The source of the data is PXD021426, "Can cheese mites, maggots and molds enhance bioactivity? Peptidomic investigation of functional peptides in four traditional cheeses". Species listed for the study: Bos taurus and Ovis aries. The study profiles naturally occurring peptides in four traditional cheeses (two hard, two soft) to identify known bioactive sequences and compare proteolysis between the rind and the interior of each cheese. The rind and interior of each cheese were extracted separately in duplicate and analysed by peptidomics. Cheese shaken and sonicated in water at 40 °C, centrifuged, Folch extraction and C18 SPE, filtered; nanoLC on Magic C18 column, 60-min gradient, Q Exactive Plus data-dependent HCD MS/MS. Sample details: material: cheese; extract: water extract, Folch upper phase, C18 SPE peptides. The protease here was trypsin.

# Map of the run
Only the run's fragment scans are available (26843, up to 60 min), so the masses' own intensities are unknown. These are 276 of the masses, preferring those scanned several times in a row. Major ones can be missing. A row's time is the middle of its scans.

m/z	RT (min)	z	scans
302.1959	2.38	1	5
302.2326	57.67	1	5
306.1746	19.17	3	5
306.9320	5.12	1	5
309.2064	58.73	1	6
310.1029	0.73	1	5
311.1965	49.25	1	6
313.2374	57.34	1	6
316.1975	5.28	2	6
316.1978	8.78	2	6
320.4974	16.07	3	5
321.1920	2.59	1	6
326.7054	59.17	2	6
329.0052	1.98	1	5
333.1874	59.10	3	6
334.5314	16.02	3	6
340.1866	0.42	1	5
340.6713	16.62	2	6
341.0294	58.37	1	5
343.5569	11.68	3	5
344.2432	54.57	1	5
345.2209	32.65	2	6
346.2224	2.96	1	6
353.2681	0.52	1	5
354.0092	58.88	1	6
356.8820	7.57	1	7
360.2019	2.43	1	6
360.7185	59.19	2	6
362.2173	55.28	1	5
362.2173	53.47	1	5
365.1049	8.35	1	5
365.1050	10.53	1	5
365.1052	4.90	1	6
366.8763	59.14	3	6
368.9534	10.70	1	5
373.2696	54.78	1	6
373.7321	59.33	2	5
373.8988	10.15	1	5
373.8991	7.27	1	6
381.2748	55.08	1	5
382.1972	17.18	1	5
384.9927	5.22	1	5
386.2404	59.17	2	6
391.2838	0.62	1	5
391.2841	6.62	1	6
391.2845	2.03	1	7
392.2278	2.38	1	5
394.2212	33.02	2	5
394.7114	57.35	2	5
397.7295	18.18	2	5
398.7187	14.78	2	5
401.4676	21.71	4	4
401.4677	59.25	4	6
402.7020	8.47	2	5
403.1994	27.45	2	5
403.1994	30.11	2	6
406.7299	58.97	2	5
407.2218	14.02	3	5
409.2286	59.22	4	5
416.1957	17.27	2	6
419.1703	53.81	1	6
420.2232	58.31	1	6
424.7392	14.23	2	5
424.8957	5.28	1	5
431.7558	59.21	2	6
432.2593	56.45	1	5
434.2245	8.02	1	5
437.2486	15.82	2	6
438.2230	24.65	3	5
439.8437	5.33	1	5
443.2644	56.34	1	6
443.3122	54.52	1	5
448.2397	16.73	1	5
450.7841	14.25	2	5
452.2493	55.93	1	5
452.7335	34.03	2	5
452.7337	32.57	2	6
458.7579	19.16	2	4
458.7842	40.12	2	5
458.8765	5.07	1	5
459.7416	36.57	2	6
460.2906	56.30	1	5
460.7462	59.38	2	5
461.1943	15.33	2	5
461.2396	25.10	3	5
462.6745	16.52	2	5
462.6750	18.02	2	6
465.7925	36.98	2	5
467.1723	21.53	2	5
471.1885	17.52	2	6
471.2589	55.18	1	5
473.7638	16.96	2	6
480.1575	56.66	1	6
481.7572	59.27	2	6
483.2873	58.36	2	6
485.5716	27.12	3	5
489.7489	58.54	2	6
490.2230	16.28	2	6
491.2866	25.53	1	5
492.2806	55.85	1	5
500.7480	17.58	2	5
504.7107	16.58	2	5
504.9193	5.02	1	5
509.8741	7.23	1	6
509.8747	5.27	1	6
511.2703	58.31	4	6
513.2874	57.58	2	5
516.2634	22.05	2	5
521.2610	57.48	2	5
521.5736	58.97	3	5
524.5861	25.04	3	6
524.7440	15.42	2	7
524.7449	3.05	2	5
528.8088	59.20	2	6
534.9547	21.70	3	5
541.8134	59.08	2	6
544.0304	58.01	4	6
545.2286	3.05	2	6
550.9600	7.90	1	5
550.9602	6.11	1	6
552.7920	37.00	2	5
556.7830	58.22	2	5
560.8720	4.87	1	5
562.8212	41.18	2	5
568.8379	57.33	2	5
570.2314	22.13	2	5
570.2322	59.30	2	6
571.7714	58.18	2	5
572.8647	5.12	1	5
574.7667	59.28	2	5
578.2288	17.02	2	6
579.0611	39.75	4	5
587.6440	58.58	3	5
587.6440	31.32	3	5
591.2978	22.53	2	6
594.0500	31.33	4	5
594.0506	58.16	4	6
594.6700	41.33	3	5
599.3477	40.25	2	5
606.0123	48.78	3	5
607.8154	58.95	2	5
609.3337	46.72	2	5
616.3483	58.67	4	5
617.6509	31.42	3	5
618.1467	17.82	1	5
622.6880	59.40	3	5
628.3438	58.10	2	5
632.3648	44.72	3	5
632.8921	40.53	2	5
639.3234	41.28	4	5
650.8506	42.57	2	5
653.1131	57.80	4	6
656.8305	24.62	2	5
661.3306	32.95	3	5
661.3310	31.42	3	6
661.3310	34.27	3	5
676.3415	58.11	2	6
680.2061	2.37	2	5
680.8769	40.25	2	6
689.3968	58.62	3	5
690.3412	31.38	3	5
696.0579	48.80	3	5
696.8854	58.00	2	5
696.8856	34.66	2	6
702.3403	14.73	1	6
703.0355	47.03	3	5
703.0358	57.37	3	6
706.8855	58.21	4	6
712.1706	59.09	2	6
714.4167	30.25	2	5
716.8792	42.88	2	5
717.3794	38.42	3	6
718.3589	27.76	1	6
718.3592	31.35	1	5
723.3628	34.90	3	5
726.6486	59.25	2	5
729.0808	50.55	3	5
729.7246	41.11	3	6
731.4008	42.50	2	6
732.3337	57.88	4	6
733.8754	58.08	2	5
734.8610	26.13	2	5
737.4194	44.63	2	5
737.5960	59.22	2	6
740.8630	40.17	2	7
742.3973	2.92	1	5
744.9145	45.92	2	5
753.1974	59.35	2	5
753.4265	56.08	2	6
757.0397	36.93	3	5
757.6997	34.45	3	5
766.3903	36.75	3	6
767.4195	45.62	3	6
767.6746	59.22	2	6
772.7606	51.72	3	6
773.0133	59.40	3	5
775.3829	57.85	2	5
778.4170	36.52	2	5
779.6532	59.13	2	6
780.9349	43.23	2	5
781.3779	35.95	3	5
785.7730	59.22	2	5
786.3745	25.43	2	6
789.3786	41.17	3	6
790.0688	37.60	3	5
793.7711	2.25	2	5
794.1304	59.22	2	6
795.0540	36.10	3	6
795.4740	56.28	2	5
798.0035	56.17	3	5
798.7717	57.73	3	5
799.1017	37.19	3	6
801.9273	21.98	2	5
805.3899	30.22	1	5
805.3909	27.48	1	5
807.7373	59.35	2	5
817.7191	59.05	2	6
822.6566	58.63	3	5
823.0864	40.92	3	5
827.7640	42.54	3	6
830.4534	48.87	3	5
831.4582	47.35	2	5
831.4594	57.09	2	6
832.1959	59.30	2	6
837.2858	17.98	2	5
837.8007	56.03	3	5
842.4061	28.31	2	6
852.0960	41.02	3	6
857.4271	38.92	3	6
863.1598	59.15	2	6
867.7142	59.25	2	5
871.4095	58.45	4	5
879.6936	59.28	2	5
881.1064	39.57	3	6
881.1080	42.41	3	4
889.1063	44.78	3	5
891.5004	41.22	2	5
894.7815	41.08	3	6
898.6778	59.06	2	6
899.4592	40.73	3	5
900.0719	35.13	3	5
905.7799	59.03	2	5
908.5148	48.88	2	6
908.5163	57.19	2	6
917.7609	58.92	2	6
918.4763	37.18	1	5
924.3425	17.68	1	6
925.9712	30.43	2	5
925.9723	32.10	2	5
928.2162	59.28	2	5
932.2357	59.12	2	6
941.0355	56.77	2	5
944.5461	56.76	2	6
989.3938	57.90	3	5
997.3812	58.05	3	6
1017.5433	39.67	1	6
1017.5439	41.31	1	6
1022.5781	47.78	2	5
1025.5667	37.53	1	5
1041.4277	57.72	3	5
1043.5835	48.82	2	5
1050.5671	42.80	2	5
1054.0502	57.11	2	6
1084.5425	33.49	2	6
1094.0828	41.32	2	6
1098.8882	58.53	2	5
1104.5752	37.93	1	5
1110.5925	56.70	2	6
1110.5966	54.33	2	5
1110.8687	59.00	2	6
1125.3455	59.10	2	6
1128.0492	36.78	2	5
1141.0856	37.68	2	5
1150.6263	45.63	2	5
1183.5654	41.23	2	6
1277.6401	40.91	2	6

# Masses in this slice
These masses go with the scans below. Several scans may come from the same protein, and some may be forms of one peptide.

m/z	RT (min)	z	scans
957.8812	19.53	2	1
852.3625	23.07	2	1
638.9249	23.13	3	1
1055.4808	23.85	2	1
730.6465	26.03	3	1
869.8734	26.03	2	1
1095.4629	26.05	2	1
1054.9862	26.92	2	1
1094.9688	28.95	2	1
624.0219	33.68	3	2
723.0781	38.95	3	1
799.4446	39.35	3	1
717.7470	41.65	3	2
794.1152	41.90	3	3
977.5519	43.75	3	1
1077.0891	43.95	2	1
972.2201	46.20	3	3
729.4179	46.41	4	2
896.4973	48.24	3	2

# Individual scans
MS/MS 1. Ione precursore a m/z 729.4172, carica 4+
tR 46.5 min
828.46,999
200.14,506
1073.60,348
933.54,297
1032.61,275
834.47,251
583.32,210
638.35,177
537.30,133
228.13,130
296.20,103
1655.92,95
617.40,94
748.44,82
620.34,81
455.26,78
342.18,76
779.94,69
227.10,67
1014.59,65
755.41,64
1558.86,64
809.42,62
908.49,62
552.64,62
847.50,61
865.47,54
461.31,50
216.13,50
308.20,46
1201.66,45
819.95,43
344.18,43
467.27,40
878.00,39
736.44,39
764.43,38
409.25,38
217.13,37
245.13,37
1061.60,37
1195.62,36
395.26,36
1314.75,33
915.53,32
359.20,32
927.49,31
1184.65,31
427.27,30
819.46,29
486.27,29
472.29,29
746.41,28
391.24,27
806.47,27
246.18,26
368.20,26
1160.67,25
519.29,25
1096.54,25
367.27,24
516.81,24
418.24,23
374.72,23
Candidate sequences:
* NIPPLTQTPVVVPPFLQPEVMGVSKVK (confidence 99%)
Protein: Beta-casein (CSN2, P02666)
Annotated peaks:
y2	246.18
y4	461.31
y6	617.40
y7	748.44
y7^2	374.72
y8	847.50
y10	1073.60
y10^2	537.30
y11	1201.66
y12	1314.75
y14	1558.86
y14^2	779.94
y15	1655.92
y15^2	828.46
y15^3	552.64
y16^2	878.00
b2	228.13
b7	764.43
b8	865.47
b10	1061.60
b11	1160.67
y15-H2O^2	819.46
y15-NH3^2	819.95
a2	200.14
a7	736.44
int. SK	216.13
int. PF-CO	217.13
int. PE	227.10
int. PF	245.13
int. PVV	296.20
int. IPP	308.20
int. PPF	342.18
int. PVVV	395.26
int. PPLT	409.25
int. PPFL	455.26
int. PFLQ	486.27
int. PPFLQ	583.32
int. PPLTQT	638.35

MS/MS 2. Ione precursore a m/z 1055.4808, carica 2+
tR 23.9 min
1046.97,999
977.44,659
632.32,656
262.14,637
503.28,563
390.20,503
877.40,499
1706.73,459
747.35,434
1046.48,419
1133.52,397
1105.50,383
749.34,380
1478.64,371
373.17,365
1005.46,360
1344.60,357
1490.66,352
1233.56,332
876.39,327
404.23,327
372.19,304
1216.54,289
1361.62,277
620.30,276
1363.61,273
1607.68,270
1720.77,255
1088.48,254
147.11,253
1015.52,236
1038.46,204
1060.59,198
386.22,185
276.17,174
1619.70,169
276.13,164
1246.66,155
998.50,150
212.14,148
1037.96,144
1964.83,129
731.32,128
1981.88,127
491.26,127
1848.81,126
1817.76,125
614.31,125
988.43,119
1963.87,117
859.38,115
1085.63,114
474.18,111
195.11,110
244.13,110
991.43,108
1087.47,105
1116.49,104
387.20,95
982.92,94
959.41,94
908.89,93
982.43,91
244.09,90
Candidate sequences:
* KFQSEEQQQTEDELQDK (confidence 99%)
Protein: Beta-casein (CSN2, P02666)
Annotated peaks:
y1	147.11
y2	262.14
y3	390.20
y4	503.28
y5	632.32
y6	747.35
y7	876.39
y8	977.44
y9	1105.50
y10	1233.56
y11	1361.62
y12	1490.66
y13	1619.70
y14	1706.73
y16^2	991.43
b2	276.17
b3	404.23
b4	491.26
b5	620.30
b6	749.34
b7	877.40
b8	1005.46
b9	1133.52
b11	1363.61
b12	1478.64
b13	1607.68
b14	1720.77
b15	1848.81
b16	1963.87
b16^2	982.43
y2-H2O	244.13
y3-H2O	372.19
y3-NH3	373.17
y5-H2O	614.31
y9-NH3	1088.48
y15-NH3	1817.76
y15-H2O^2	908.89
y16-NH3	1964.83
y16-NH3^2	982.92
b3-H2O	386.22
b3-NH3	387.20
b8-NH3	988.43
b9-NH3	1116.49
prec-H2O^2	1046.48
prec-NH3^2	1046.97
int. QD	244.09
int. FQ	276.13
int. QSEE	474.18

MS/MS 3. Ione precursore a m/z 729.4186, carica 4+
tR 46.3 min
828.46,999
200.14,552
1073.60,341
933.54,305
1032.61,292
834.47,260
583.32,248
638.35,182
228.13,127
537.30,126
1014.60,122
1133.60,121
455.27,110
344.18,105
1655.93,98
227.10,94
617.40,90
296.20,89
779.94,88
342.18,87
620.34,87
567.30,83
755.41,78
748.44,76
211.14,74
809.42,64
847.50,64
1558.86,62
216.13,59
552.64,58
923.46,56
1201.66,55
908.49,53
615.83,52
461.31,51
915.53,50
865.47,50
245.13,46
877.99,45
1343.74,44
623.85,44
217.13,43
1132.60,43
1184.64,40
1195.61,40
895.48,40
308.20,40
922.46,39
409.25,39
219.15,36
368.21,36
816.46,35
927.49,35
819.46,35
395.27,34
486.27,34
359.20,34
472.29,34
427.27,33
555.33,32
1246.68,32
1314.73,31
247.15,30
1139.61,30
The same precursor as scan 1 and at about the same time. The peaks in common include that scan's y11, y12, y14, y14^2, y15, y15^2, y15^3 and y16^2.
Candidate sequences:
* NIPPLTQTPVVVPPFLQPEVMGVSKVK (confidence 90%)
Protein: Beta-casein (CSN2, P02666)
Annotated peaks:
y4	461.31
y6	617.40
y7	748.44
y8	847.50
y10	1073.60
y10^2	537.30
y11	1201.66
y12	1314.73
y14	1558.86
y14^2	779.94
y15	1655.93
y15^2	828.46
y15^3	552.64
y16^2	877.99
b2	228.13
b8	865.47
y11-NH3	1184.64
y15-H2O^2	819.46
a2	200.14
int. IP	211.14
int. SK	216.13
int. PF-CO	217.13
int. PE	227.10
int. PF	245.13
int. PVV	296.20
int. IPP	308.20
int. PPF	342.18
int. PVVV	395.27
int. PPLT	409.25
int. PPFL	455.27
int. PFLQ	486.27
int. PPFLQ	583.32
int. PPLTQT	638.35

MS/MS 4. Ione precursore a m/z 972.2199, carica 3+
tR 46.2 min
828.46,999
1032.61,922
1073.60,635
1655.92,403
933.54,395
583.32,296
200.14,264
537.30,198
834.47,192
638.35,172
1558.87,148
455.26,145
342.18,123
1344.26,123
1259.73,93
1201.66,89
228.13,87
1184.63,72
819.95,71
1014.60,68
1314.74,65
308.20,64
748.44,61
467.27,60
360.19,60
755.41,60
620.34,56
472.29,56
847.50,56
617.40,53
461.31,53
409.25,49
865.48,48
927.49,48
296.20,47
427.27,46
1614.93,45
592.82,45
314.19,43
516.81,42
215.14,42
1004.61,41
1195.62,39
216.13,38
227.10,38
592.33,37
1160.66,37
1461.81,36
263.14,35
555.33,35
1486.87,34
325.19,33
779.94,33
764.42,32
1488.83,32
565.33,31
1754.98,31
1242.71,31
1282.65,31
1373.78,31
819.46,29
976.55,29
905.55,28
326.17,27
The same neutral mass as scan 1, in a different charge state and at about the same time. Recurring here: scan 1's y10, y10^2, y11, y12, y14, y14^2, y15 and y15^2.
Candidate sequences:
* NIPPLTQTPVVVPPFLQPEVMGVSKVK (confidence 99%)
Protein: Beta-casein (CSN2, P02666)
Annotated peaks:
y4	461.31
y6	617.40
y7	748.44
y8	847.50
y9	976.55
y10	1073.60
y10^2	537.30
y11	1201.66
y12	1314.74
y13	1461.81
y14	1558.87
y14^2	779.94
y15	1655.92
y15^2	828.46
y16	1754.98
y25^2	1344.26
b2	228.13
b3	325.19
b7	764.42
b8	865.48
b11	1160.66
b12	1259.73
y11-NH3	1184.63
y11-H2O^2	592.33
y11-NH3^2	592.82
y15-H2O^2	819.46
y15-NH3^2	819.95
b12-NH3	1242.71
a2	200.14
int. LT	215.14
int. SK	216.13
int. PE	227.10
int. PVV	296.20
int. IPP	308.20
int. PEV	326.17
int. PPF	342.18
int. PPLT	409.25
int. PPFL	455.26
int. PPFLQ	583.32
int. PPLTQT	638.35

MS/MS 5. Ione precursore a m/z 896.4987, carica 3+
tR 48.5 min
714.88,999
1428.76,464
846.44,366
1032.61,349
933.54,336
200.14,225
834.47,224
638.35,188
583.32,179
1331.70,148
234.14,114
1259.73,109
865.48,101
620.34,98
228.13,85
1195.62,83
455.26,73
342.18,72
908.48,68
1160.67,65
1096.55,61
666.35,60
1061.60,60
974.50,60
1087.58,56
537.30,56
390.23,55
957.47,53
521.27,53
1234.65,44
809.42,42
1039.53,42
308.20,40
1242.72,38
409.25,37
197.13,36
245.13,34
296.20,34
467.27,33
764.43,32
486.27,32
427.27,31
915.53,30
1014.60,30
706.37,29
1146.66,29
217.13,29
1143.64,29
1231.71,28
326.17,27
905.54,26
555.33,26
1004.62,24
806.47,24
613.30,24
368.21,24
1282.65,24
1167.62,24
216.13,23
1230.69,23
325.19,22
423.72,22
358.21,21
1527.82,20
Relative to scan 4, this peptide measures about 227.16 Da lighter. Shared peaks include that scan's b2, b3, b7, b8, b11 and b12. Shifted by that mass: scan 4's y4 to 234.14 (y2 here), y6 to 390.23 (y4 here), y7 to 521.27 (y5 here), y8 to 620.34 (y6 here), y10 to 846.44 (y8 here).
Candidate sequences:
* NIPPLTQTPVVVPPFLQPEVMGVSK (confidence 99%)
Protein: Beta-casein (CSN2, P02666)
Annotated peaks:
y2	234.14
y4	390.23
y5	521.27
y6	620.34
y8	846.44
y8^2	423.72
y9	974.50
y10	1087.58
y11	1234.65
y12	1331.70
y12^2	666.35
y13	1428.76
y13^2	714.88
y14	1527.82
y23^2	1230.69
b2	228.13
b3	325.19
b7	764.43
b8	865.48
b10	1061.60
b11	1160.67
b12	1259.73
y2-H2O	216.13
y9-NH3	957.47
y13-NH3^2	706.37
b11-NH3	1143.64
b12-NH3	1242.72
a2	200.14
int. PV	197.13
int. PF-CO	217.13
int. PF	245.13
int. PVV	296.20
int. IPP	308.20
int. PEV	326.17
int. PPF	342.18
int. PFL	358.21
int. PPLT	409.25
int. PPFL	455.26
int. PFLQ	486.27
int. PPLTQ	537.30
int. PPFLQ	583.32
int. PEVMGV	613.30
int. PPLTQT	638.35

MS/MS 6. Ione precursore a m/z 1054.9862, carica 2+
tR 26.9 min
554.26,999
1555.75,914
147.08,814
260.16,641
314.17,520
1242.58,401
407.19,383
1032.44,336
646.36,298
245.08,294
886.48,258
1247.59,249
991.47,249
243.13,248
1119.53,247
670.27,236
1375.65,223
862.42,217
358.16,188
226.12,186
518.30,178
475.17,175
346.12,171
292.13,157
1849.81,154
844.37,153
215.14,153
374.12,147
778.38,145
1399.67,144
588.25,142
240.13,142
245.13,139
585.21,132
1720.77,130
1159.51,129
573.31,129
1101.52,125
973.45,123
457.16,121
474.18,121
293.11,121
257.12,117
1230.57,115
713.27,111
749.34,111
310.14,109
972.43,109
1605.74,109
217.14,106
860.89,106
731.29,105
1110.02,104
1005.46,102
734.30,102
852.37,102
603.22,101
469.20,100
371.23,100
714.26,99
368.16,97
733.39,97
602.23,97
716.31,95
Candidate sequences:
* IEKFQSEEQQQTEDELQ (confidence 99%)
Protein: Beta-casein (CSN2, P02666)
Annotated peaks:
y1	147.08
y2	260.16
b2	243.13
b3	371.23
b4	518.30
b5	646.36
b6	733.39
b8	991.47
b9	1119.53
b10	1247.59
b11	1375.65
b13	1605.74
b14	1720.77
b14^2	860.89
b15	1849.81
y6-H2O	716.31
y7-H2O	844.37
y8-H2O	972.43
b9-H2O	1101.52
b10-NH3	1230.57
b14-NH3^2	852.37
a2	215.14
int. SEE	346.12
int. DEL	358.16
int. EDE	374.12
int. QSEE	474.18
int. TEDE	475.17

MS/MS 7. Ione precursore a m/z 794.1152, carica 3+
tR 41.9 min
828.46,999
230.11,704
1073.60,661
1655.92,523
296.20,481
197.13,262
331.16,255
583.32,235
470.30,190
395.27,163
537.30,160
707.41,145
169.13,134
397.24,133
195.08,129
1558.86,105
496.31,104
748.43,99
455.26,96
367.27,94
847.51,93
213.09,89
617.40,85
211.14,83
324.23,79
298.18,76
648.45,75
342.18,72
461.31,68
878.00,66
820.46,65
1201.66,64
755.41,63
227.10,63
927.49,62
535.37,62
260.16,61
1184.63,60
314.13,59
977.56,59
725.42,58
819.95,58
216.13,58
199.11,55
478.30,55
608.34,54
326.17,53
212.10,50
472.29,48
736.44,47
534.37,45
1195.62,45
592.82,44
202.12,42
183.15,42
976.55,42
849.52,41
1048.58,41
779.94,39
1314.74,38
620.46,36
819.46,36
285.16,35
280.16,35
Compared with scan 4, the neutral mass is about 534.31 Da lighter. Recurring here: that scan's y10, y10^2, y11, y12, y14, y14^2, y15 and y15^2. Moved by the same mass: scan 4's b7 to 230.11 (b2 here), b8 to 331.16 (b3 here), b12 to 725.42 (b7 here).
Candidate sequences:
* TQTPVVVPPFLQPEVMGVSKVK (confidence 99%)
Protein: Beta-casein (CSN2, P02666)
Annotated peaks:
y4	461.31
y6	617.40
y7	748.43
y8	847.51
y9	976.55
y10	1073.60
y10^2	537.30
y11	1201.66
y12	1314.74
y14	1558.86
y14^2	779.94
y15	1655.92
y15^2	828.46
y16^2	878.00
b2	230.11
b3	331.16
b7	725.42
y11-NH3	1184.63
y11-NH3^2	592.82
y15-H2O^2	819.46
y15-NH3^2	819.95
b2-H2O	212.10
b2-NH3	213.09
b3-NH3	314.13
b6-H2O	608.34
b7-H2O	707.41
b10-H2O	1048.58
a2	202.12
int. PV-CO	169.13
int. PV	197.13
int. TP	199.11
int. SK	216.13
int. PE	227.10
int. TPV-H2O	280.16
int. PVV	296.20
int. TPV	298.18
int. PEV	326.17
int. PPF	342.18
int. PVVV	395.27
int. TPVV	397.24
int. PPFL	455.26
int. PPFLQ	583.32
y15-NH3^2 iso1	820.46

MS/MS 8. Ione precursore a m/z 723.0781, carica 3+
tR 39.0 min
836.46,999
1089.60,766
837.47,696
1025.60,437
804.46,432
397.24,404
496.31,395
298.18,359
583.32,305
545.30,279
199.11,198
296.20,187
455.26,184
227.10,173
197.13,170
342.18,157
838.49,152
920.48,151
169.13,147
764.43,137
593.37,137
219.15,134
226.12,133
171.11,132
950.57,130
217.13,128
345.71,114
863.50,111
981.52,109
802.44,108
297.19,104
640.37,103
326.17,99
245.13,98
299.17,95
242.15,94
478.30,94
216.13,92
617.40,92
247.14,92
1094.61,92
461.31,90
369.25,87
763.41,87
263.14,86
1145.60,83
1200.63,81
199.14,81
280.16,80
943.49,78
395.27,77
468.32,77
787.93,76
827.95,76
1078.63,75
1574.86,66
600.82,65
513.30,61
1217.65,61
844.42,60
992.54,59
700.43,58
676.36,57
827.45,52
Candidate sequences:
* TPVVVPPFLQPEVM[+15.9949]GVSKVK (confidence 95%)
Protein: Beta-casein (CSN2, P02666)
Annotated peaks:
y4	461.31
y6	617.40
y7	764.43
y8	863.50
y9	992.54
y10	1089.60
y10^2	545.30
y11	1217.65
y14	1574.86
y14^2	787.93
y15^2	836.46
b2	199.11
b3	298.18
b4	397.24
b5	496.31
b6	593.37
b9	950.57
b10	1078.63
y7-CH4SO	700.43
y10-CH4SO	1025.60
y10-CH4SO^2	513.30
y11-NH3	1200.63
y11-NH3^2	600.82
y15-CH4SO^2	804.46
y15-H2O^2	827.45
y15-NH3^2	827.95
b3-H2O	280.16
b5-H2O	478.30
a2	171.11
a4	369.25
a5	468.32
int. PV-CO	169.13
int. PV	197.13
int. VV	199.14
int. SK	216.13
int. PF-CO	217.13
int. QP	226.12
int. PE	227.10
int. LQ	242.15
int. PF	245.13
int. PVV	296.20
int. PEV	326.17
int. PPF	342.18
int. PVVV	395.27
int. PPFL	455.26
int. PPFLQ	583.32

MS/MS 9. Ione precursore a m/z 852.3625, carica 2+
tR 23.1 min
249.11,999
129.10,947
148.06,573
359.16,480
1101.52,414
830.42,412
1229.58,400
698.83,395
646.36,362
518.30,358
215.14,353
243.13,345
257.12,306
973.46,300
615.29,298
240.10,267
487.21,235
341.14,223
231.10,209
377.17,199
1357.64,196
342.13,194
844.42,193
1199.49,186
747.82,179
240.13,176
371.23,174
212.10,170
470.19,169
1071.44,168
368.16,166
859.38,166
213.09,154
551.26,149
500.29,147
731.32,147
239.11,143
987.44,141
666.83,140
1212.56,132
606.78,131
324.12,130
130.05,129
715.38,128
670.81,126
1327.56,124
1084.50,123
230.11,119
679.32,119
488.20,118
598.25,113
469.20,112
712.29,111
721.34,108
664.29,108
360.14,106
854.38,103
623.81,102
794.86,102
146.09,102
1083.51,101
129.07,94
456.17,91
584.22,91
Against scan 6, this peptide measures about 405.25 Da lighter. Shared peaks include that scan's b2, b3, b4 and b5.
Candidate sequences:
* IEKFQS[+79.9663]EEQQQTE (confidence 99%)
Protein: Beta-casein (CSN2, P02666)
Annotated peaks:
y1	148.06
y2	249.11
y3	377.17
b2	243.13
b3	371.23
b4	518.30
b5	646.36
b8	1071.44
b9	1199.49
b10	1327.56
b10^2	664.29
y1-H2O	130.05
y2-H2O	231.10
y3-H2O	359.16
y4-H2O	487.21
y4-NH3	488.20
b4-H2O	500.29
b6-H3PO4	715.38
b7-H3PO4	844.42
b8-H3PO4	973.46
b9-H3PO4	1101.52
b9-H3PO4^2	551.26
b10-H3PO4	1229.58
b11-H3PO4	1357.64
b11-H3PO4^2	679.32
a2	215.14
int. QT-H2O	212.10
int. QT	230.11
int. QQ	257.12

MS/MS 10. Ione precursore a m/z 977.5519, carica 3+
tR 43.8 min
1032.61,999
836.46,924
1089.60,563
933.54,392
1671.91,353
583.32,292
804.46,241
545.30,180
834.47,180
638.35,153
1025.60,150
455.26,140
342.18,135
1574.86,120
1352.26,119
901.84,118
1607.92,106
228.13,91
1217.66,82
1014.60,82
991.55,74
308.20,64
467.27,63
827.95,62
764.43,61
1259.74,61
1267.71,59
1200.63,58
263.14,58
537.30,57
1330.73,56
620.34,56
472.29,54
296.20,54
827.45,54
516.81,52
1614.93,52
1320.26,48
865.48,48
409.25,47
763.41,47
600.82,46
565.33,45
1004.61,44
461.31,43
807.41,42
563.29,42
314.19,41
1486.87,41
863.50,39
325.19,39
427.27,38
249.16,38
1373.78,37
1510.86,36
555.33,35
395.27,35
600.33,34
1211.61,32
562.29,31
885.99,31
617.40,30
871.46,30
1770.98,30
Against scan 3, this peptide measures about 15.99 Da heavier. Recurring here: scan 3's b2, b8, y4 and y6. Moved by the same mass, divided by the ion's charge: scan 3's y8 to 863.50, y10 to 1089.60, y10^2 to 545.30, y11 to 1217.66, y12 to 1330.73.
Candidate sequences:
* NIPPLTQTPVVVPPFLQPEVM[+15.9949]GVSKVK (confidence 99%)
Protein: Beta-casein (CSN2, P02666)
Annotated peaks:
y4	461.31
y6	617.40
y8	863.50
y10	1089.60
y10^2	545.30
y11	1217.66
y12	1330.73
y14	1574.86
y15	1671.91
y15^2	836.46
y16	1770.98
y16^2	885.99
y25^2	1352.26
y25^3	901.84
b2	228.13
b3	325.19
b7	764.43
b8	865.48
b12	1259.74
y10-CH4SO	1025.60
y11-NH3	1200.63
y11-H2O^2	600.33
y11-NH3^2	600.82
y14-CH4SO	1510.86
y15-CH4SO	1607.92
y15-CH4SO^2	804.46
y15-NH3^2	827.95
y25-CH4SO^2	1320.26
int. PVV	296.20
int. IPP	308.20
int. PPF	342.18
int. PVVV	395.27
int. PPLT	409.25
int. PPFL	455.26
int. PPLTQ	537.30
int. PPFLQ	583.32
int. PPLTQT	638.35

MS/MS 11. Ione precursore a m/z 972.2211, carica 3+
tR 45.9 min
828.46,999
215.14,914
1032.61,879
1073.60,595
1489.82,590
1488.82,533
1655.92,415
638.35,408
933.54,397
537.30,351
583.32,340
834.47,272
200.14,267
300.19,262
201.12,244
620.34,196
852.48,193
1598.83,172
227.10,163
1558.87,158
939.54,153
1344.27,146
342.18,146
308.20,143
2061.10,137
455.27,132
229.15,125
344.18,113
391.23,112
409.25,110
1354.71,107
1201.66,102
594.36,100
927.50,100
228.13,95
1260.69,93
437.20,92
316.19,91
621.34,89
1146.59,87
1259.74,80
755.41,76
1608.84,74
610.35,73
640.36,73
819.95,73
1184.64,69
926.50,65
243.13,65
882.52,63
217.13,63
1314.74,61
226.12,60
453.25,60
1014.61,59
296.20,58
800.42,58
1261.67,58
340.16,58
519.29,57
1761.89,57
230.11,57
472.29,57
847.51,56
The same neutral mass as scan 1, in a different charge state. Recurring here: that scan's y8, y10, y10^2, y11, y12, y14, y15 and y15^2.
Candidate sequences:
* NIPPLTQTPVVVPPFLQPEVMGVSKVK (confidence 90%)
Protein: Beta-casein (CSN2, P02666)
Annotated peaks:
y8	847.51
y10	1073.60
y10^2	537.30
y11	1201.66
y12	1314.74
y14	1558.87
y15	1655.92
y15^2	828.46
y25^2	1344.27
b2	228.13
b12	1259.74
y2-NH3	229.15
y11-NH3	1184.64
y15-NH3^2	819.95
a2	200.14
int. PVV	296.20
int. IPP	308.20
int. PPF	342.18
int. PPFL	455.27
int. PPFLQ	583.32
int. PPLTQT	638.35

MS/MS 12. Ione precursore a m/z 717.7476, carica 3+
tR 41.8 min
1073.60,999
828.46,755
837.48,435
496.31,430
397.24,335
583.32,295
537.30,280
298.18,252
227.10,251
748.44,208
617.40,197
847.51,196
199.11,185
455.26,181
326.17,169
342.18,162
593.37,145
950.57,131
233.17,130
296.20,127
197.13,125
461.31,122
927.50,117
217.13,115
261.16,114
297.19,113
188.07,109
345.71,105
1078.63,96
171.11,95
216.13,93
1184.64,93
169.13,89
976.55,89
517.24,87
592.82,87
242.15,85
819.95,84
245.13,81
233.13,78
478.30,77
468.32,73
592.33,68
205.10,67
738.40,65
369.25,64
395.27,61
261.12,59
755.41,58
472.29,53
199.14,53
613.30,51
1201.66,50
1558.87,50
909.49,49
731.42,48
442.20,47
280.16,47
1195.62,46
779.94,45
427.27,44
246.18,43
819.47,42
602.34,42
Against scan 8, this peptide measures about 15.99 Da lighter. Shared peaks include that scan's b3, b4, b5, b6, b9, b10, y4 and y6. Moved by the same mass, divided by the ion's charge: scan 8's y7 to 748.44, y8 to 847.51, y9 to 976.55, y10 to 1073.60, y10^2 to 537.30.
Candidate sequences:
* TPVVVPPFLQPEVMGVSKVK (confidence 95%)
Protein: Beta-casein (CSN2, P02666)
Annotated peaks:
y2	246.18
y4	461.31
y6	617.40
y7	748.44
y8	847.51
y9	976.55
y10	1073.60
y10^2	537.30
y11	1201.66
y14	1558.87
y14^2	779.94
y15^2	828.46
b2	199.11
b3	298.18
b4	397.24
b5	496.31
b6	593.37
b8	837.48
b9	950.57
b10	1078.63
y11-NH3	1184.64
y11-H2O^2	592.33
y11-NH3^2	592.82
y15-NH3^2	819.95
b3-H2O	280.16
b5-H2O	478.30
a2	171.11
a4	369.25
a5	468.32
int. PV-CO	169.13
int. PV	197.13
int. VV	199.14
int. SK	216.13
int. PE	227.10
int. FL-CO	233.17
int. LQ	242.15
int. FL	261.16
int. PVV	296.20
int. PEV	326.17
int. PPF	342.18
int. PVVV	395.27
int. PPFL	455.26
int. PPFLQ	583.32
int. PEVMGV	613.30

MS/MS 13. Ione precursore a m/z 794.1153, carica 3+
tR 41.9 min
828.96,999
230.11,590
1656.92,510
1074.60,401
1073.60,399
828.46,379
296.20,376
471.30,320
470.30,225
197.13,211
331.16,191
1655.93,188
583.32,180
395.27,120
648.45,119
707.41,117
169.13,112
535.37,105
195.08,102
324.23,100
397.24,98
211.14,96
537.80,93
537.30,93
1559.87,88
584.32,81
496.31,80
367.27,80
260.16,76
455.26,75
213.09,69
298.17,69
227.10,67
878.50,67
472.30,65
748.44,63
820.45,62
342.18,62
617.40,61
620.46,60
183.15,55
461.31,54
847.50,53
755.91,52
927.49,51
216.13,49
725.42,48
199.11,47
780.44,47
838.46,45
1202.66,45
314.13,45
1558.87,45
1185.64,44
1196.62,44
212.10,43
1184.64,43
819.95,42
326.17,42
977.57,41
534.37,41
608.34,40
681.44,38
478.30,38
The same precursor as scan 7 and at about the same time. Shared peaks include scan 7's y6, y7, y8, y10, y10^2, y14, y15 and y15^2.
Candidate sequences:
* TQTPVVVPPFLQPEVMGVSKVK (confidence 90%)
Protein: Beta-casein (CSN2, P02666)
Annotated peaks:
y4	461.31
y6	617.40
y7	748.44
y8	847.50
y10	1073.60
y10^2	537.30
y14	1558.87
y15	1655.93
y15^2	828.46
b2	230.11
b3	331.16
b7	725.42
y11-NH3	1184.64
y15-NH3^2	819.95
b2-H2O	212.10
b2-NH3	213.09
b3-NH3	314.13
b6-H2O	608.34
b7-H2O	707.41
int. PVV	296.20
int. TPV	298.17
int. PEV	326.17
int. PPF	342.18
int. PVVV	395.27
int. TPVV	397.24
int. PPFL	455.26
int. PPFLQ	583.32
y10^2 iso1	537.80
y15-NH3^2 iso1	820.45
y10 iso1	1074.60
y11-NH3 iso1	1185.64

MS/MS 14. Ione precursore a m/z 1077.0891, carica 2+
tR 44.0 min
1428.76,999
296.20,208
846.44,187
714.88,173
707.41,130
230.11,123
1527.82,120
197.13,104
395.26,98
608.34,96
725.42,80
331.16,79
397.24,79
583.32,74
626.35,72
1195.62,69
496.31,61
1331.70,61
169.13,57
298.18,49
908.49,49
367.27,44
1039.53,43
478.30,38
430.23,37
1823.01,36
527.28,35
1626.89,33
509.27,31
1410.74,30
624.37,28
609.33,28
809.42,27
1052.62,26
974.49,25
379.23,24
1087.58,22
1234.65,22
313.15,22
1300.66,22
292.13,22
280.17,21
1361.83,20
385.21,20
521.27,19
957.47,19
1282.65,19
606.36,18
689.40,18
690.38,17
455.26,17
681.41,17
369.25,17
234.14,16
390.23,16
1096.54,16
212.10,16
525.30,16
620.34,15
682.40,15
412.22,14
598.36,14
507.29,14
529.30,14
Compared with scan 7, this peptide measures about 227.16 Da lighter. The peaks in common include scan 7's b2, b3 and b7. Shifted by that mass: scan 7's y4 to 234.14 (y2 here), y6 to 390.23 (y4 here), y7 to 521.27 (y5 here), y8 to 620.34 (y6 here), y10 to 846.44 (y8 here).
Candidate sequences:
* TQTPVVVPPFLQPEVMGVSK (confidence 99%)
Protein: Beta-casein (CSN2, P02666)
Annotated peaks:
y2	234.14
y4	390.23
y5	521.27
y6	620.34
y8	846.44
y9	974.49
y10	1087.58
y11	1234.65
y12	1331.70
y13	1428.76
y13^2	714.88
y14	1527.82
y15	1626.89
y17	1823.01
b2	230.11
b3	331.16
b5	527.28
b6	626.35
b7	725.42
y9-NH3	957.47
y13-H2O	1410.74
b2-H2O	212.10
b3-H2O	313.15
b5-H2O	509.27
b6-H2O	608.34
b7-H2O	707.41
a6	598.36
int. PV-CO	169.13
int. PV	197.13
int. TPV-H2O	280.17
int. PVV	296.20
int. TPV	298.18
int. PVVV	395.26
int. TPVV	397.24
int. PPFL	455.26
int. PPFLQ	583.32

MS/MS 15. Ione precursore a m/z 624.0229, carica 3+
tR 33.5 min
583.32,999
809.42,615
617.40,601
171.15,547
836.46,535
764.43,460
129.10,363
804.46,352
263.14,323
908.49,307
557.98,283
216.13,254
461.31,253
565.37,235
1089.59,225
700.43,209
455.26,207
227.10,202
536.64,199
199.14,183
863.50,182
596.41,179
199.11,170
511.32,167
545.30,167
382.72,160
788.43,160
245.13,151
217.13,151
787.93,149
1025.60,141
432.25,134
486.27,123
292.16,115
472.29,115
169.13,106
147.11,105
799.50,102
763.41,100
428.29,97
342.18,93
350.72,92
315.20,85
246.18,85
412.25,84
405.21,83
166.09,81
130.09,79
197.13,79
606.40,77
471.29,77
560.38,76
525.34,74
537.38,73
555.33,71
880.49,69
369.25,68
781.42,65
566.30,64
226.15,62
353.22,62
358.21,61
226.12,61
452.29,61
Compared with scan 8, this peptide measures about 297.17 Da lighter. Recurring here: that scan's y4, y6, y7, y8, y10, y10^2, y14^2 and y15^2. Shifted by that mass: scan 8's b5 to 199.14 (b2 here).
Candidate sequences:
* VVPPFLQPEVM[+15.9949]GVSKVK (confidence 99%)
Protein: Beta-casein (CSN2, P02666)
Annotated peaks:
y1	147.11
y2	246.18
y4	461.31
y5	560.38
y6	617.40
y7	764.43
y7^2	382.72
y8	863.50
y8^2	432.25
y10	1089.59
y10^2	545.30
y14^2	787.93
y15^2	836.46
y15^3	557.98
b2	199.14
y1-H2O	129.10
y1-NH3	130.09
y7-CH4SO	700.43
y7-CH4SO^2	350.72
y8-CH4SO	799.50
y10-CH4SO	1025.60
y15-CH4SO^2	804.46
a2	171.15
int. VSK	315.20
int. PPF	342.18
int. PFL	358.21
int. PPFL	455.26
int. PFLQ	486.27
int. PPFLQ	583.32
y14^2 iso1	788.43

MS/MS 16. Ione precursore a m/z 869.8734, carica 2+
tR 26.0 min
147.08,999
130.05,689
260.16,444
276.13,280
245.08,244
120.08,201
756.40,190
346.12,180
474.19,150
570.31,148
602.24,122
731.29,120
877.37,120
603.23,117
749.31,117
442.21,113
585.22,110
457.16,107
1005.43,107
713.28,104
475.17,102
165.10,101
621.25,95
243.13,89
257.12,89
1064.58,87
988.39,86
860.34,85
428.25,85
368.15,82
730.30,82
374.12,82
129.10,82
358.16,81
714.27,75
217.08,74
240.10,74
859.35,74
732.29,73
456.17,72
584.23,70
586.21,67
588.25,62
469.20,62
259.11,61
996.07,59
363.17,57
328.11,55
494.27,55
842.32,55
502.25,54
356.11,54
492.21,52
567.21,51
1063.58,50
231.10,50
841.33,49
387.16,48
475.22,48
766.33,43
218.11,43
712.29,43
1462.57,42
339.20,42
Relative to scan 6, the neutral mass is about 370.23 Da lighter. Shared peaks include that scan's y1 and y2. Moved by the same mass: that scan's b5 to 276.13 (b2 here), b6 to 363.17 (b3 here), b8 to 621.25 (b5 here), b9 to 749.31 (b6 here), b10 to 877.37 (b7 here).
Candidate sequences:
* FQSEEQQQTEDELQ (confidence 98%)
Protein: Beta-casein (CSN2, P02666)
Annotated peaks:
y1	147.08
y2	260.16
b2	276.13
b3	363.17
b4	492.21
b5	621.25
b6	749.31
b7	877.37
b8	1005.43
y1-NH3	130.05
y2-NH3	243.13
b2-NH3	259.11
b6-H2O	731.29
b6-NH3	732.29
b7-NH3	860.34
b8-NH3	988.39
b12-NH3	1462.57
int. SE	217.08
int. TE	231.10
int. ED	245.08
int. QQ	257.12
int. SEE-H2O	328.11
int. SEE	346.12
int. EDE-H2O	356.11
int. DEL	358.16
int. EDE	374.12
int. QSEE	474.19
imm(F)	120.08

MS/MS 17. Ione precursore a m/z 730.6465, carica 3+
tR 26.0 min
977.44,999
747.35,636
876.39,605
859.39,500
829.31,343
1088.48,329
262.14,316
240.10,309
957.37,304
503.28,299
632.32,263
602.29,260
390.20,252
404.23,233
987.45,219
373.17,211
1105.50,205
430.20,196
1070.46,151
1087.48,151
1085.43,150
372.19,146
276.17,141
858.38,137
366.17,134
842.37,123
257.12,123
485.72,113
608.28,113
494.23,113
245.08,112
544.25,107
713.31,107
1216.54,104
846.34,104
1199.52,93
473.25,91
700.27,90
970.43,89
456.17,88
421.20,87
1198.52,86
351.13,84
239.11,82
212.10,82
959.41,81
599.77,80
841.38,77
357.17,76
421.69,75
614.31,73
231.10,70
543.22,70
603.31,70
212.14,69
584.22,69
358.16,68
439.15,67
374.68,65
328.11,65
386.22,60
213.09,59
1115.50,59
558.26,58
Compared with scan 2, this peptide measures about 79.97 Da heavier. Recurring here: scan 2's y2, y3, y4, y5, y6, y7, y8 and y9. Shifted by that mass: scan 2's b5 to 700.27, b6 to 829.31, b7 to 957.37, b8 to 1085.43.
Candidate sequences:
* KFQS[+79.9663]EEQQQTEDELQDK (confidence 99%)
Protein: Beta-casein (CSN2, P02666)
Annotated peaks:
y2	262.14
y3	390.20
y4	503.28
y5	632.32
y6	747.35
y7	876.39
y8	977.44
y9	1105.50
b2	276.17
b3	404.23
b5	700.27
b6	829.31
b7	957.37
b8	1085.43
b8^2	543.22
y3-H2O	372.19
y3-NH3	373.17
y5-H2O	614.31
y7-H2O	858.38
y9-H2O	1087.48
y9-NH3	1088.48
y9-H2O^2	544.25
y10-H2O^2	608.28
b3-H2O	386.22
b4-H3PO4	473.25
b5-H3PO4	602.29
b6-H3PO4^2	366.17
b7-H3PO4	859.39
b7-H3PO4^2	430.20
b8-H3PO4	987.45
b8-H3PO4^2	494.23
b9-H3PO4	1115.50
b9-H3PO4^2	558.26
int. TE-H2O	213.09
int. TE	231.10
int. ED	245.08
int. QQ	257.12
int. DEL	358.16

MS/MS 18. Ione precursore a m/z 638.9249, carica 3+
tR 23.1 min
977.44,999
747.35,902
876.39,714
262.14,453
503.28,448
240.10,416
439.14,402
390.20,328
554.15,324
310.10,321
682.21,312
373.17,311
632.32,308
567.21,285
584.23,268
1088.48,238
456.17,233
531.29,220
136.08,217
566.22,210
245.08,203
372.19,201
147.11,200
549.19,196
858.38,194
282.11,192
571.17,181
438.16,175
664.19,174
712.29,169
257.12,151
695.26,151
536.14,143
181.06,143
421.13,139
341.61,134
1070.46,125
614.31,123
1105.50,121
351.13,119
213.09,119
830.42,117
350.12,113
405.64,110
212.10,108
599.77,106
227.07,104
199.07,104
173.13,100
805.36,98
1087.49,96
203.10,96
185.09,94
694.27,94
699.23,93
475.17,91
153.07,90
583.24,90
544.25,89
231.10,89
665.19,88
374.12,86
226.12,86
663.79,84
Compared with scan 17, the neutral mass is about 275.16 Da lighter. Shared peaks include that scan's y2, y3, y4, y5, y6, y7, y8 and y9. Moved by the same mass: scan 17's b6 to 554.15 (b4 here), b7 to 682.21 (b5 here).
Candidate sequences:
* QS[+79.9663]EEQQQTEDELQDK (confidence 99%)
Protein: Beta-casein (CSN2, P02666)
Annotated peaks:
y1	147.11
y2	262.14
y3	390.20
y4	503.28
y5	632.32
y6	747.35
y7	876.39
y8	977.44
y9	1105.50
b4	554.15
b5	682.21
y3-H2O	372.19
y3-NH3	373.17
y5-H2O	614.31
y7-H2O	858.38
y9-H2O	1087.49
y9-NH3	1088.48
y9-H2O^2	544.25
b4-H3PO4	456.17
b4-H2O	536.14
b5-H3PO4	584.23
b5-H2O	664.19
b5-NH3	665.19
b6-H3PO4	712.29
int. TE-CO	203.10
int. TE-H2O	213.09
int. ED-H2O	227.07
int. TE	231.10
int. ED	245.08
int. QQ	257.12
int. EDE	374.12
int. TEDE	475.17

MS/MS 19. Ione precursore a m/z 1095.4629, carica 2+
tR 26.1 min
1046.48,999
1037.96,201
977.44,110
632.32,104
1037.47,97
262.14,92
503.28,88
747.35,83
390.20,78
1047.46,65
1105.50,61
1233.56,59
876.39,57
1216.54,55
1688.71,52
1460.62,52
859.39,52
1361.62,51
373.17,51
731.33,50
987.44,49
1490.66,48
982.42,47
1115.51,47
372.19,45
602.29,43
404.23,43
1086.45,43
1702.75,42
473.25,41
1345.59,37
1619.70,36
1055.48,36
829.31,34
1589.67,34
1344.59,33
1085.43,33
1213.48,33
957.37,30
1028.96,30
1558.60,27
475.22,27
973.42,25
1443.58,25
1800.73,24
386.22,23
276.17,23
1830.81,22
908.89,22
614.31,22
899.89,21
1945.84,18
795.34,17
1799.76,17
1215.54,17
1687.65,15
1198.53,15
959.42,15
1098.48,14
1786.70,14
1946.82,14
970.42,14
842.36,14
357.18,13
Same neutral mass as scan 17, at another charge and at about the same time. Shared peaks include that scan's y2, y3, y4, y5, y6, y7, y8 and y9.
Candidate sequences:
* KFQS[+79.9663]EEQQQTEDELQDK (confidence 99%)
Protein: Beta-casein (CSN2, P02666)
Annotated peaks:
y2	262.14
y3	390.20
y4	503.28
y5	632.32
y6	747.35
y7	876.39
y8	977.44
y9	1105.50
y10	1233.56
y11	1361.62
y12	1490.66
y13	1619.70
y14	1786.70
b2	276.17
b3	404.23
b6	829.31
b7	957.37
b8	1085.43
b9	1213.48
b11	1443.58
b12	1558.60
b13	1687.65
b14	1800.73
y3-H2O	372.19
y3-NH3	373.17
y5-H2O	614.31
y8-H2O	959.42
y10-H2O	1215.54
y11-NH3	1344.59
y14-H3PO4	1688.71
y15-H3PO4^2	908.89
y16-H3PO4^2	982.42
b3-H2O	386.22
b4-H3PO4	473.25
b5-H3PO4	602.29
b6-H3PO4	731.33
b7-H3PO4	859.39
b8-H3PO4	987.44
b9-H3PO4	1115.51
b11-H3PO4	1345.59
b12-H3PO4	1460.62
b13-H3PO4	1589.67
b13-H3PO4^2	795.34
b14-H3PO4	1702.75
b15-H3PO4	1830.81
b16-H3PO4	1945.84
b16-H3PO4^2	973.42
prec-H3PO4^2	1046.48
prec-H2O^2	1086.45
int. LQD	357.18

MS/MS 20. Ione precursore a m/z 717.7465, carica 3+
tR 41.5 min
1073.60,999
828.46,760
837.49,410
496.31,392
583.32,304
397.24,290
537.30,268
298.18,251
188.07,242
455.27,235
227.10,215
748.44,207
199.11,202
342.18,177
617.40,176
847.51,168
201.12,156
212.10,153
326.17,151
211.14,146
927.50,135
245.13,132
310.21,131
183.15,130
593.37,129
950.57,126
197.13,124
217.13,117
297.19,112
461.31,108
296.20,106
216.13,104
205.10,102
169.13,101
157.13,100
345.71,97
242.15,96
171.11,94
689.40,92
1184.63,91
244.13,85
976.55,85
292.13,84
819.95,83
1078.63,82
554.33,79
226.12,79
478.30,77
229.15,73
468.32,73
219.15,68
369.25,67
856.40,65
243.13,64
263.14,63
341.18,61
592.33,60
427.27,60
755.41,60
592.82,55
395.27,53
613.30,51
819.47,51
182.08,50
Same precursor as scan 12 and at about the same time. Recurring here: that scan's y4, y6, y7, y8, y9, y10, y10^2 and y15^2.
Candidate sequences:
* TPVVVPPFLQPEVMGVSKVK (confidence 98%)
Protein: Beta-casein (CSN2, P02666)
Annotated peaks:
y4	461.31
y6	617.40
y7	748.44
y8	847.51
y9	976.55
y10	1073.60
y10^2	537.30
y15^2	828.46
b2	199.11
b3	298.18
b4	397.24
b5	496.31
b6	593.37
b8	837.49
b9	950.57
b10	1078.63
y2-NH3	229.15
y11-NH3	1184.63
y11-H2O^2	592.33
y11-NH3^2	592.82
y15-NH3^2	819.95
b5-H2O	478.30
b8-H2O	819.47
a2	171.11
a4	369.25
a5	468.32
int. PV-CO	169.13
int. PV	197.13
int. SK	216.13
int. PF-CO	217.13
int. QP	226.12
int. PE	227.10
int. LQ	242.15
int. GVS	244.13
int. PF	245.13
int. PVV	296.20
int. PEV	326.17
int. PPF	342.18
int. PVVV	395.27
int. PPFL	455.27
int. PPFLQ	583.32
int. PEVMGV	613.30

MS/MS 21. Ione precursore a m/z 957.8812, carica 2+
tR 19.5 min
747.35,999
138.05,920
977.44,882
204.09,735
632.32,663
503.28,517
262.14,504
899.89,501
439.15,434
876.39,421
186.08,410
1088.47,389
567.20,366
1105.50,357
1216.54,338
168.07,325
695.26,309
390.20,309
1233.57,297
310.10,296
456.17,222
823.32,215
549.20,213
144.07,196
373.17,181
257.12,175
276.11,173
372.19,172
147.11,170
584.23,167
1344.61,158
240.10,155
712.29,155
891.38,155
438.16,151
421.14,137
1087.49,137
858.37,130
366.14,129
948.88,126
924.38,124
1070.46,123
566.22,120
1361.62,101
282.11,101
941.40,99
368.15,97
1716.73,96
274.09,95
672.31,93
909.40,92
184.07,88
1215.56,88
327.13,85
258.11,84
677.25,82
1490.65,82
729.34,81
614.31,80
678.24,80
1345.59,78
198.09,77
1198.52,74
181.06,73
The same neutral mass as scan 18, in a different charge state, but 4 min earlier. Recurring here: that scan's y2, y3, y4, y5, y6, y7, y8 and y9.
Candidate sequences:
* QS[+79.9663]EEQQQTEDELQDK (confidence 99%)
Protein: Beta-casein (CSN2, P02666)
Annotated peaks:
y1	147.11
y2	262.14
y3	390.20
y4	503.28
y5	632.32
y6	747.35
y7	876.39
y8	977.44
y9	1105.50
y10	1233.57
y11	1361.62
y12	1490.65
y3-H2O	372.19
y3-NH3	373.17
y5-H2O	614.31
y6-H2O	729.34
y9-H2O	1087.49
y9-NH3	1088.47
y10-H2O	1215.56
y10-NH3	1216.54
y11-H2O^2	672.31
b2-H3PO4	198.09
b3-H3PO4	327.13
b4-H3PO4	456.17
b5-H3PO4	584.23
b6-H3PO4	712.29
prec-H2O^2	948.88
int. EQ-H2O	240.10
int. QQ	257.12
int. EQ	258.11

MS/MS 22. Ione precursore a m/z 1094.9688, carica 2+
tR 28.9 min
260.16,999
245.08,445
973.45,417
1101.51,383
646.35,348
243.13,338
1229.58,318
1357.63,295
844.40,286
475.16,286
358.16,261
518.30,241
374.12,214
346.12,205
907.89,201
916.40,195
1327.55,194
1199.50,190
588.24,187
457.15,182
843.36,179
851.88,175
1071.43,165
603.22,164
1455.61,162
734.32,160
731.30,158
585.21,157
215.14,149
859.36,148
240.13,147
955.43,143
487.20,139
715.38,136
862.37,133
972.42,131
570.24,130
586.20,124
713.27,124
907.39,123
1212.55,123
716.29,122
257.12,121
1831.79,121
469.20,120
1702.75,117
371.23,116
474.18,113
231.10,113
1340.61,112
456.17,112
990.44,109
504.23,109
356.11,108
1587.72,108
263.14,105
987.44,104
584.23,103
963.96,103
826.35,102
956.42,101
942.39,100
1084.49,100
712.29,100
Relative to scan 6, this peptide measures about 79.97 Da heavier. Shared peaks include that scan's b2, b3, b4, b5 and y2. Moved by the same mass: that scan's b8 to 1071.43, b9 to 1199.50, b10 to 1327.55, b11 to 1455.61.
Candidate sequences:
* IEKFQS[+79.9663]EEQQQTEDELQ (confidence 99%)
Protein: Beta-casein (CSN2, P02666)
Annotated peaks:
y2	260.16
y4	504.23
y6	734.32
y7	862.37
y8	990.44
b2	243.13
b3	371.23
b4	518.30
b5	646.35
b7	942.39
b8	1071.43
b9	1199.50
b10	1327.55
b11	1455.61
y4-NH3	487.20
y8-H2O	972.42
b6-H3PO4	715.38
b8-H3PO4	973.45
b9-H3PO4	1101.51
b10-H3PO4	1229.58
b11-H3PO4	1357.63
b13-H3PO4	1587.72
b14-H3PO4	1702.75
b14-H3PO4^2	851.88
b15-H3PO4	1831.79
b15-H3PO4^2	916.40
a2	215.14
int. TE	231.10
int. ED	245.08
int. QQ	257.12
int. TED	346.12
int. EDE-H2O	356.11
int. DEL	358.16
int. EDE	374.12
int. QTED	474.18
int. TEDE	475.16

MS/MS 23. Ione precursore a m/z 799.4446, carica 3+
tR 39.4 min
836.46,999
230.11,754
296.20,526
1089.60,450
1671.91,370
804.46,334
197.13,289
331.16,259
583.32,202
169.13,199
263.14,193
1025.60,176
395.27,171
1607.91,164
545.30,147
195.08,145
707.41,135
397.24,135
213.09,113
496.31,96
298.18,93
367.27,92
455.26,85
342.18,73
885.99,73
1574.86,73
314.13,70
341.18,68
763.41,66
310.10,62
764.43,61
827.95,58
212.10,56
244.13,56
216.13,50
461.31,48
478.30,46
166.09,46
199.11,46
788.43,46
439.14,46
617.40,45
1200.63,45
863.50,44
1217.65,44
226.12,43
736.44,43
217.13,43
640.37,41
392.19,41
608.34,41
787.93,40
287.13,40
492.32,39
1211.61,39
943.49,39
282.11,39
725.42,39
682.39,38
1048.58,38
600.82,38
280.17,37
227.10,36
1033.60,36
Compared with scan 13, this peptide measures about 15.99 Da heavier. The peaks in common include scan 13's b2, b3, b7, y4 and y6. Moved by the same mass, divided by the ion's charge: that scan's y7 to 764.43, y8 to 863.50, y10 to 1089.60, y10^2 to 545.30, y14 to 1574.86.
Candidate sequences:
* TQTPVVVPPFLQPEVM[+15.9949]GVSKVK (confidence 99%)
Protein: Beta-casein (CSN2, P02666)
Annotated peaks:
y4	461.31
y6	617.40
y7	764.43
y8	863.50
y10	1089.60
y10^2	545.30
y11	1217.65
y14	1574.86
y14^2	787.93
y15	1671.91
y15^2	836.46
y16^2	885.99
y19^2	1033.60
b2	230.11
b3	331.16
b7	725.42
y10-CH4SO	1025.60
y11-NH3	1200.63
y11-NH3^2	600.82
y15-CH4SO	1607.91
y15-NH3^2	827.95
b2-H2O	212.10
b2-NH3	213.09
b3-NH3	314.13
b6-H2O	608.34
b7-H2O	707.41
b8-H2O	804.46
b10-H2O	1048.58
int. PV-CO	169.13
int. PV	197.13
int. TP	199.11
int. SK	216.13
int. QP	226.12
int. PE	227.10
int. GVS	244.13
int. TPV-H2O	280.17
int. PVV	296.20
int. TPV	298.18
int. PPF	342.18
int. PVVV	395.27
int. TPVV	397.24
int. PPFL	455.26
int. PVVVP	492.32
int. PPFLQ	583.32
y14^2 iso1	788.43

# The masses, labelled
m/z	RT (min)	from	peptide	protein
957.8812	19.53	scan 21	QS[+79.9663]EEQQQTEDELQDK	CSN2
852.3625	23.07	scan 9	IEKFQS[+79.9663]EEQQQTE	CSN2
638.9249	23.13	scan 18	QS[+79.9663]EEQQQTEDELQDK	CSN2
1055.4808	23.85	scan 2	KFQSEEQQQTEDELQDK	CSN2
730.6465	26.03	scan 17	KFQS[+79.9663]EEQQQTEDELQDK	CSN2
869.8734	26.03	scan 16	FQSEEQQQTEDELQ	CSN2
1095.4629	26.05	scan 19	KFQS[+79.9663]EEQQQTEDELQDK	CSN2
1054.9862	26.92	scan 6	IEKFQSEEQQQTEDELQ	CSN2
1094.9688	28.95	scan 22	IEKFQS[+79.9663]EEQQQTEDELQ	CSN2
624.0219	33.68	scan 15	VVPPFLQPEVM[+15.9949]GVSKVK	CSN2
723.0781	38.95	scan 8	TPVVVPPFLQPEVM[+15.9949]GVSKVK	CSN2
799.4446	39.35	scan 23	TQTPVVVPPFLQPEVM[+15.9949]GVSKVK	CSN2
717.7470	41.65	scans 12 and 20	TPVVVPPFLQPEVMGVSKVK	CSN2
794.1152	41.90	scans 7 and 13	TQTPVVVPPFLQPEVMGVSKVK	CSN2
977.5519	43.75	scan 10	NIPPLTQTPVVVPPFLQPEVM[+15.9949]GVSKVK	CSN2
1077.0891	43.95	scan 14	TQTPVVVPPFLQPEVMGVSK	CSN2
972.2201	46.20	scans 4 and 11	NIPPLTQTPVVVPPFLQPEVMGVSKVK	CSN2
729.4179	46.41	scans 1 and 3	NIPPLTQTPVVVPPFLQPEVMGVSKVK	CSN2
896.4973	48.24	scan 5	NIPPLTQTPVVVPPFLQPEVMGVSK	CSN2

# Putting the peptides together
- Scans 1, 2, 3, 4, 5, 6, 7, 8, 9, 10, 11, 12, 13, 14, 15, 16, 17, 18, 19, 20, 21, 22 and 23: 11 peptides of Beta-casein (CSN2, P02666). These scans cover residues 45-63 and 88-114 of its 224 residues.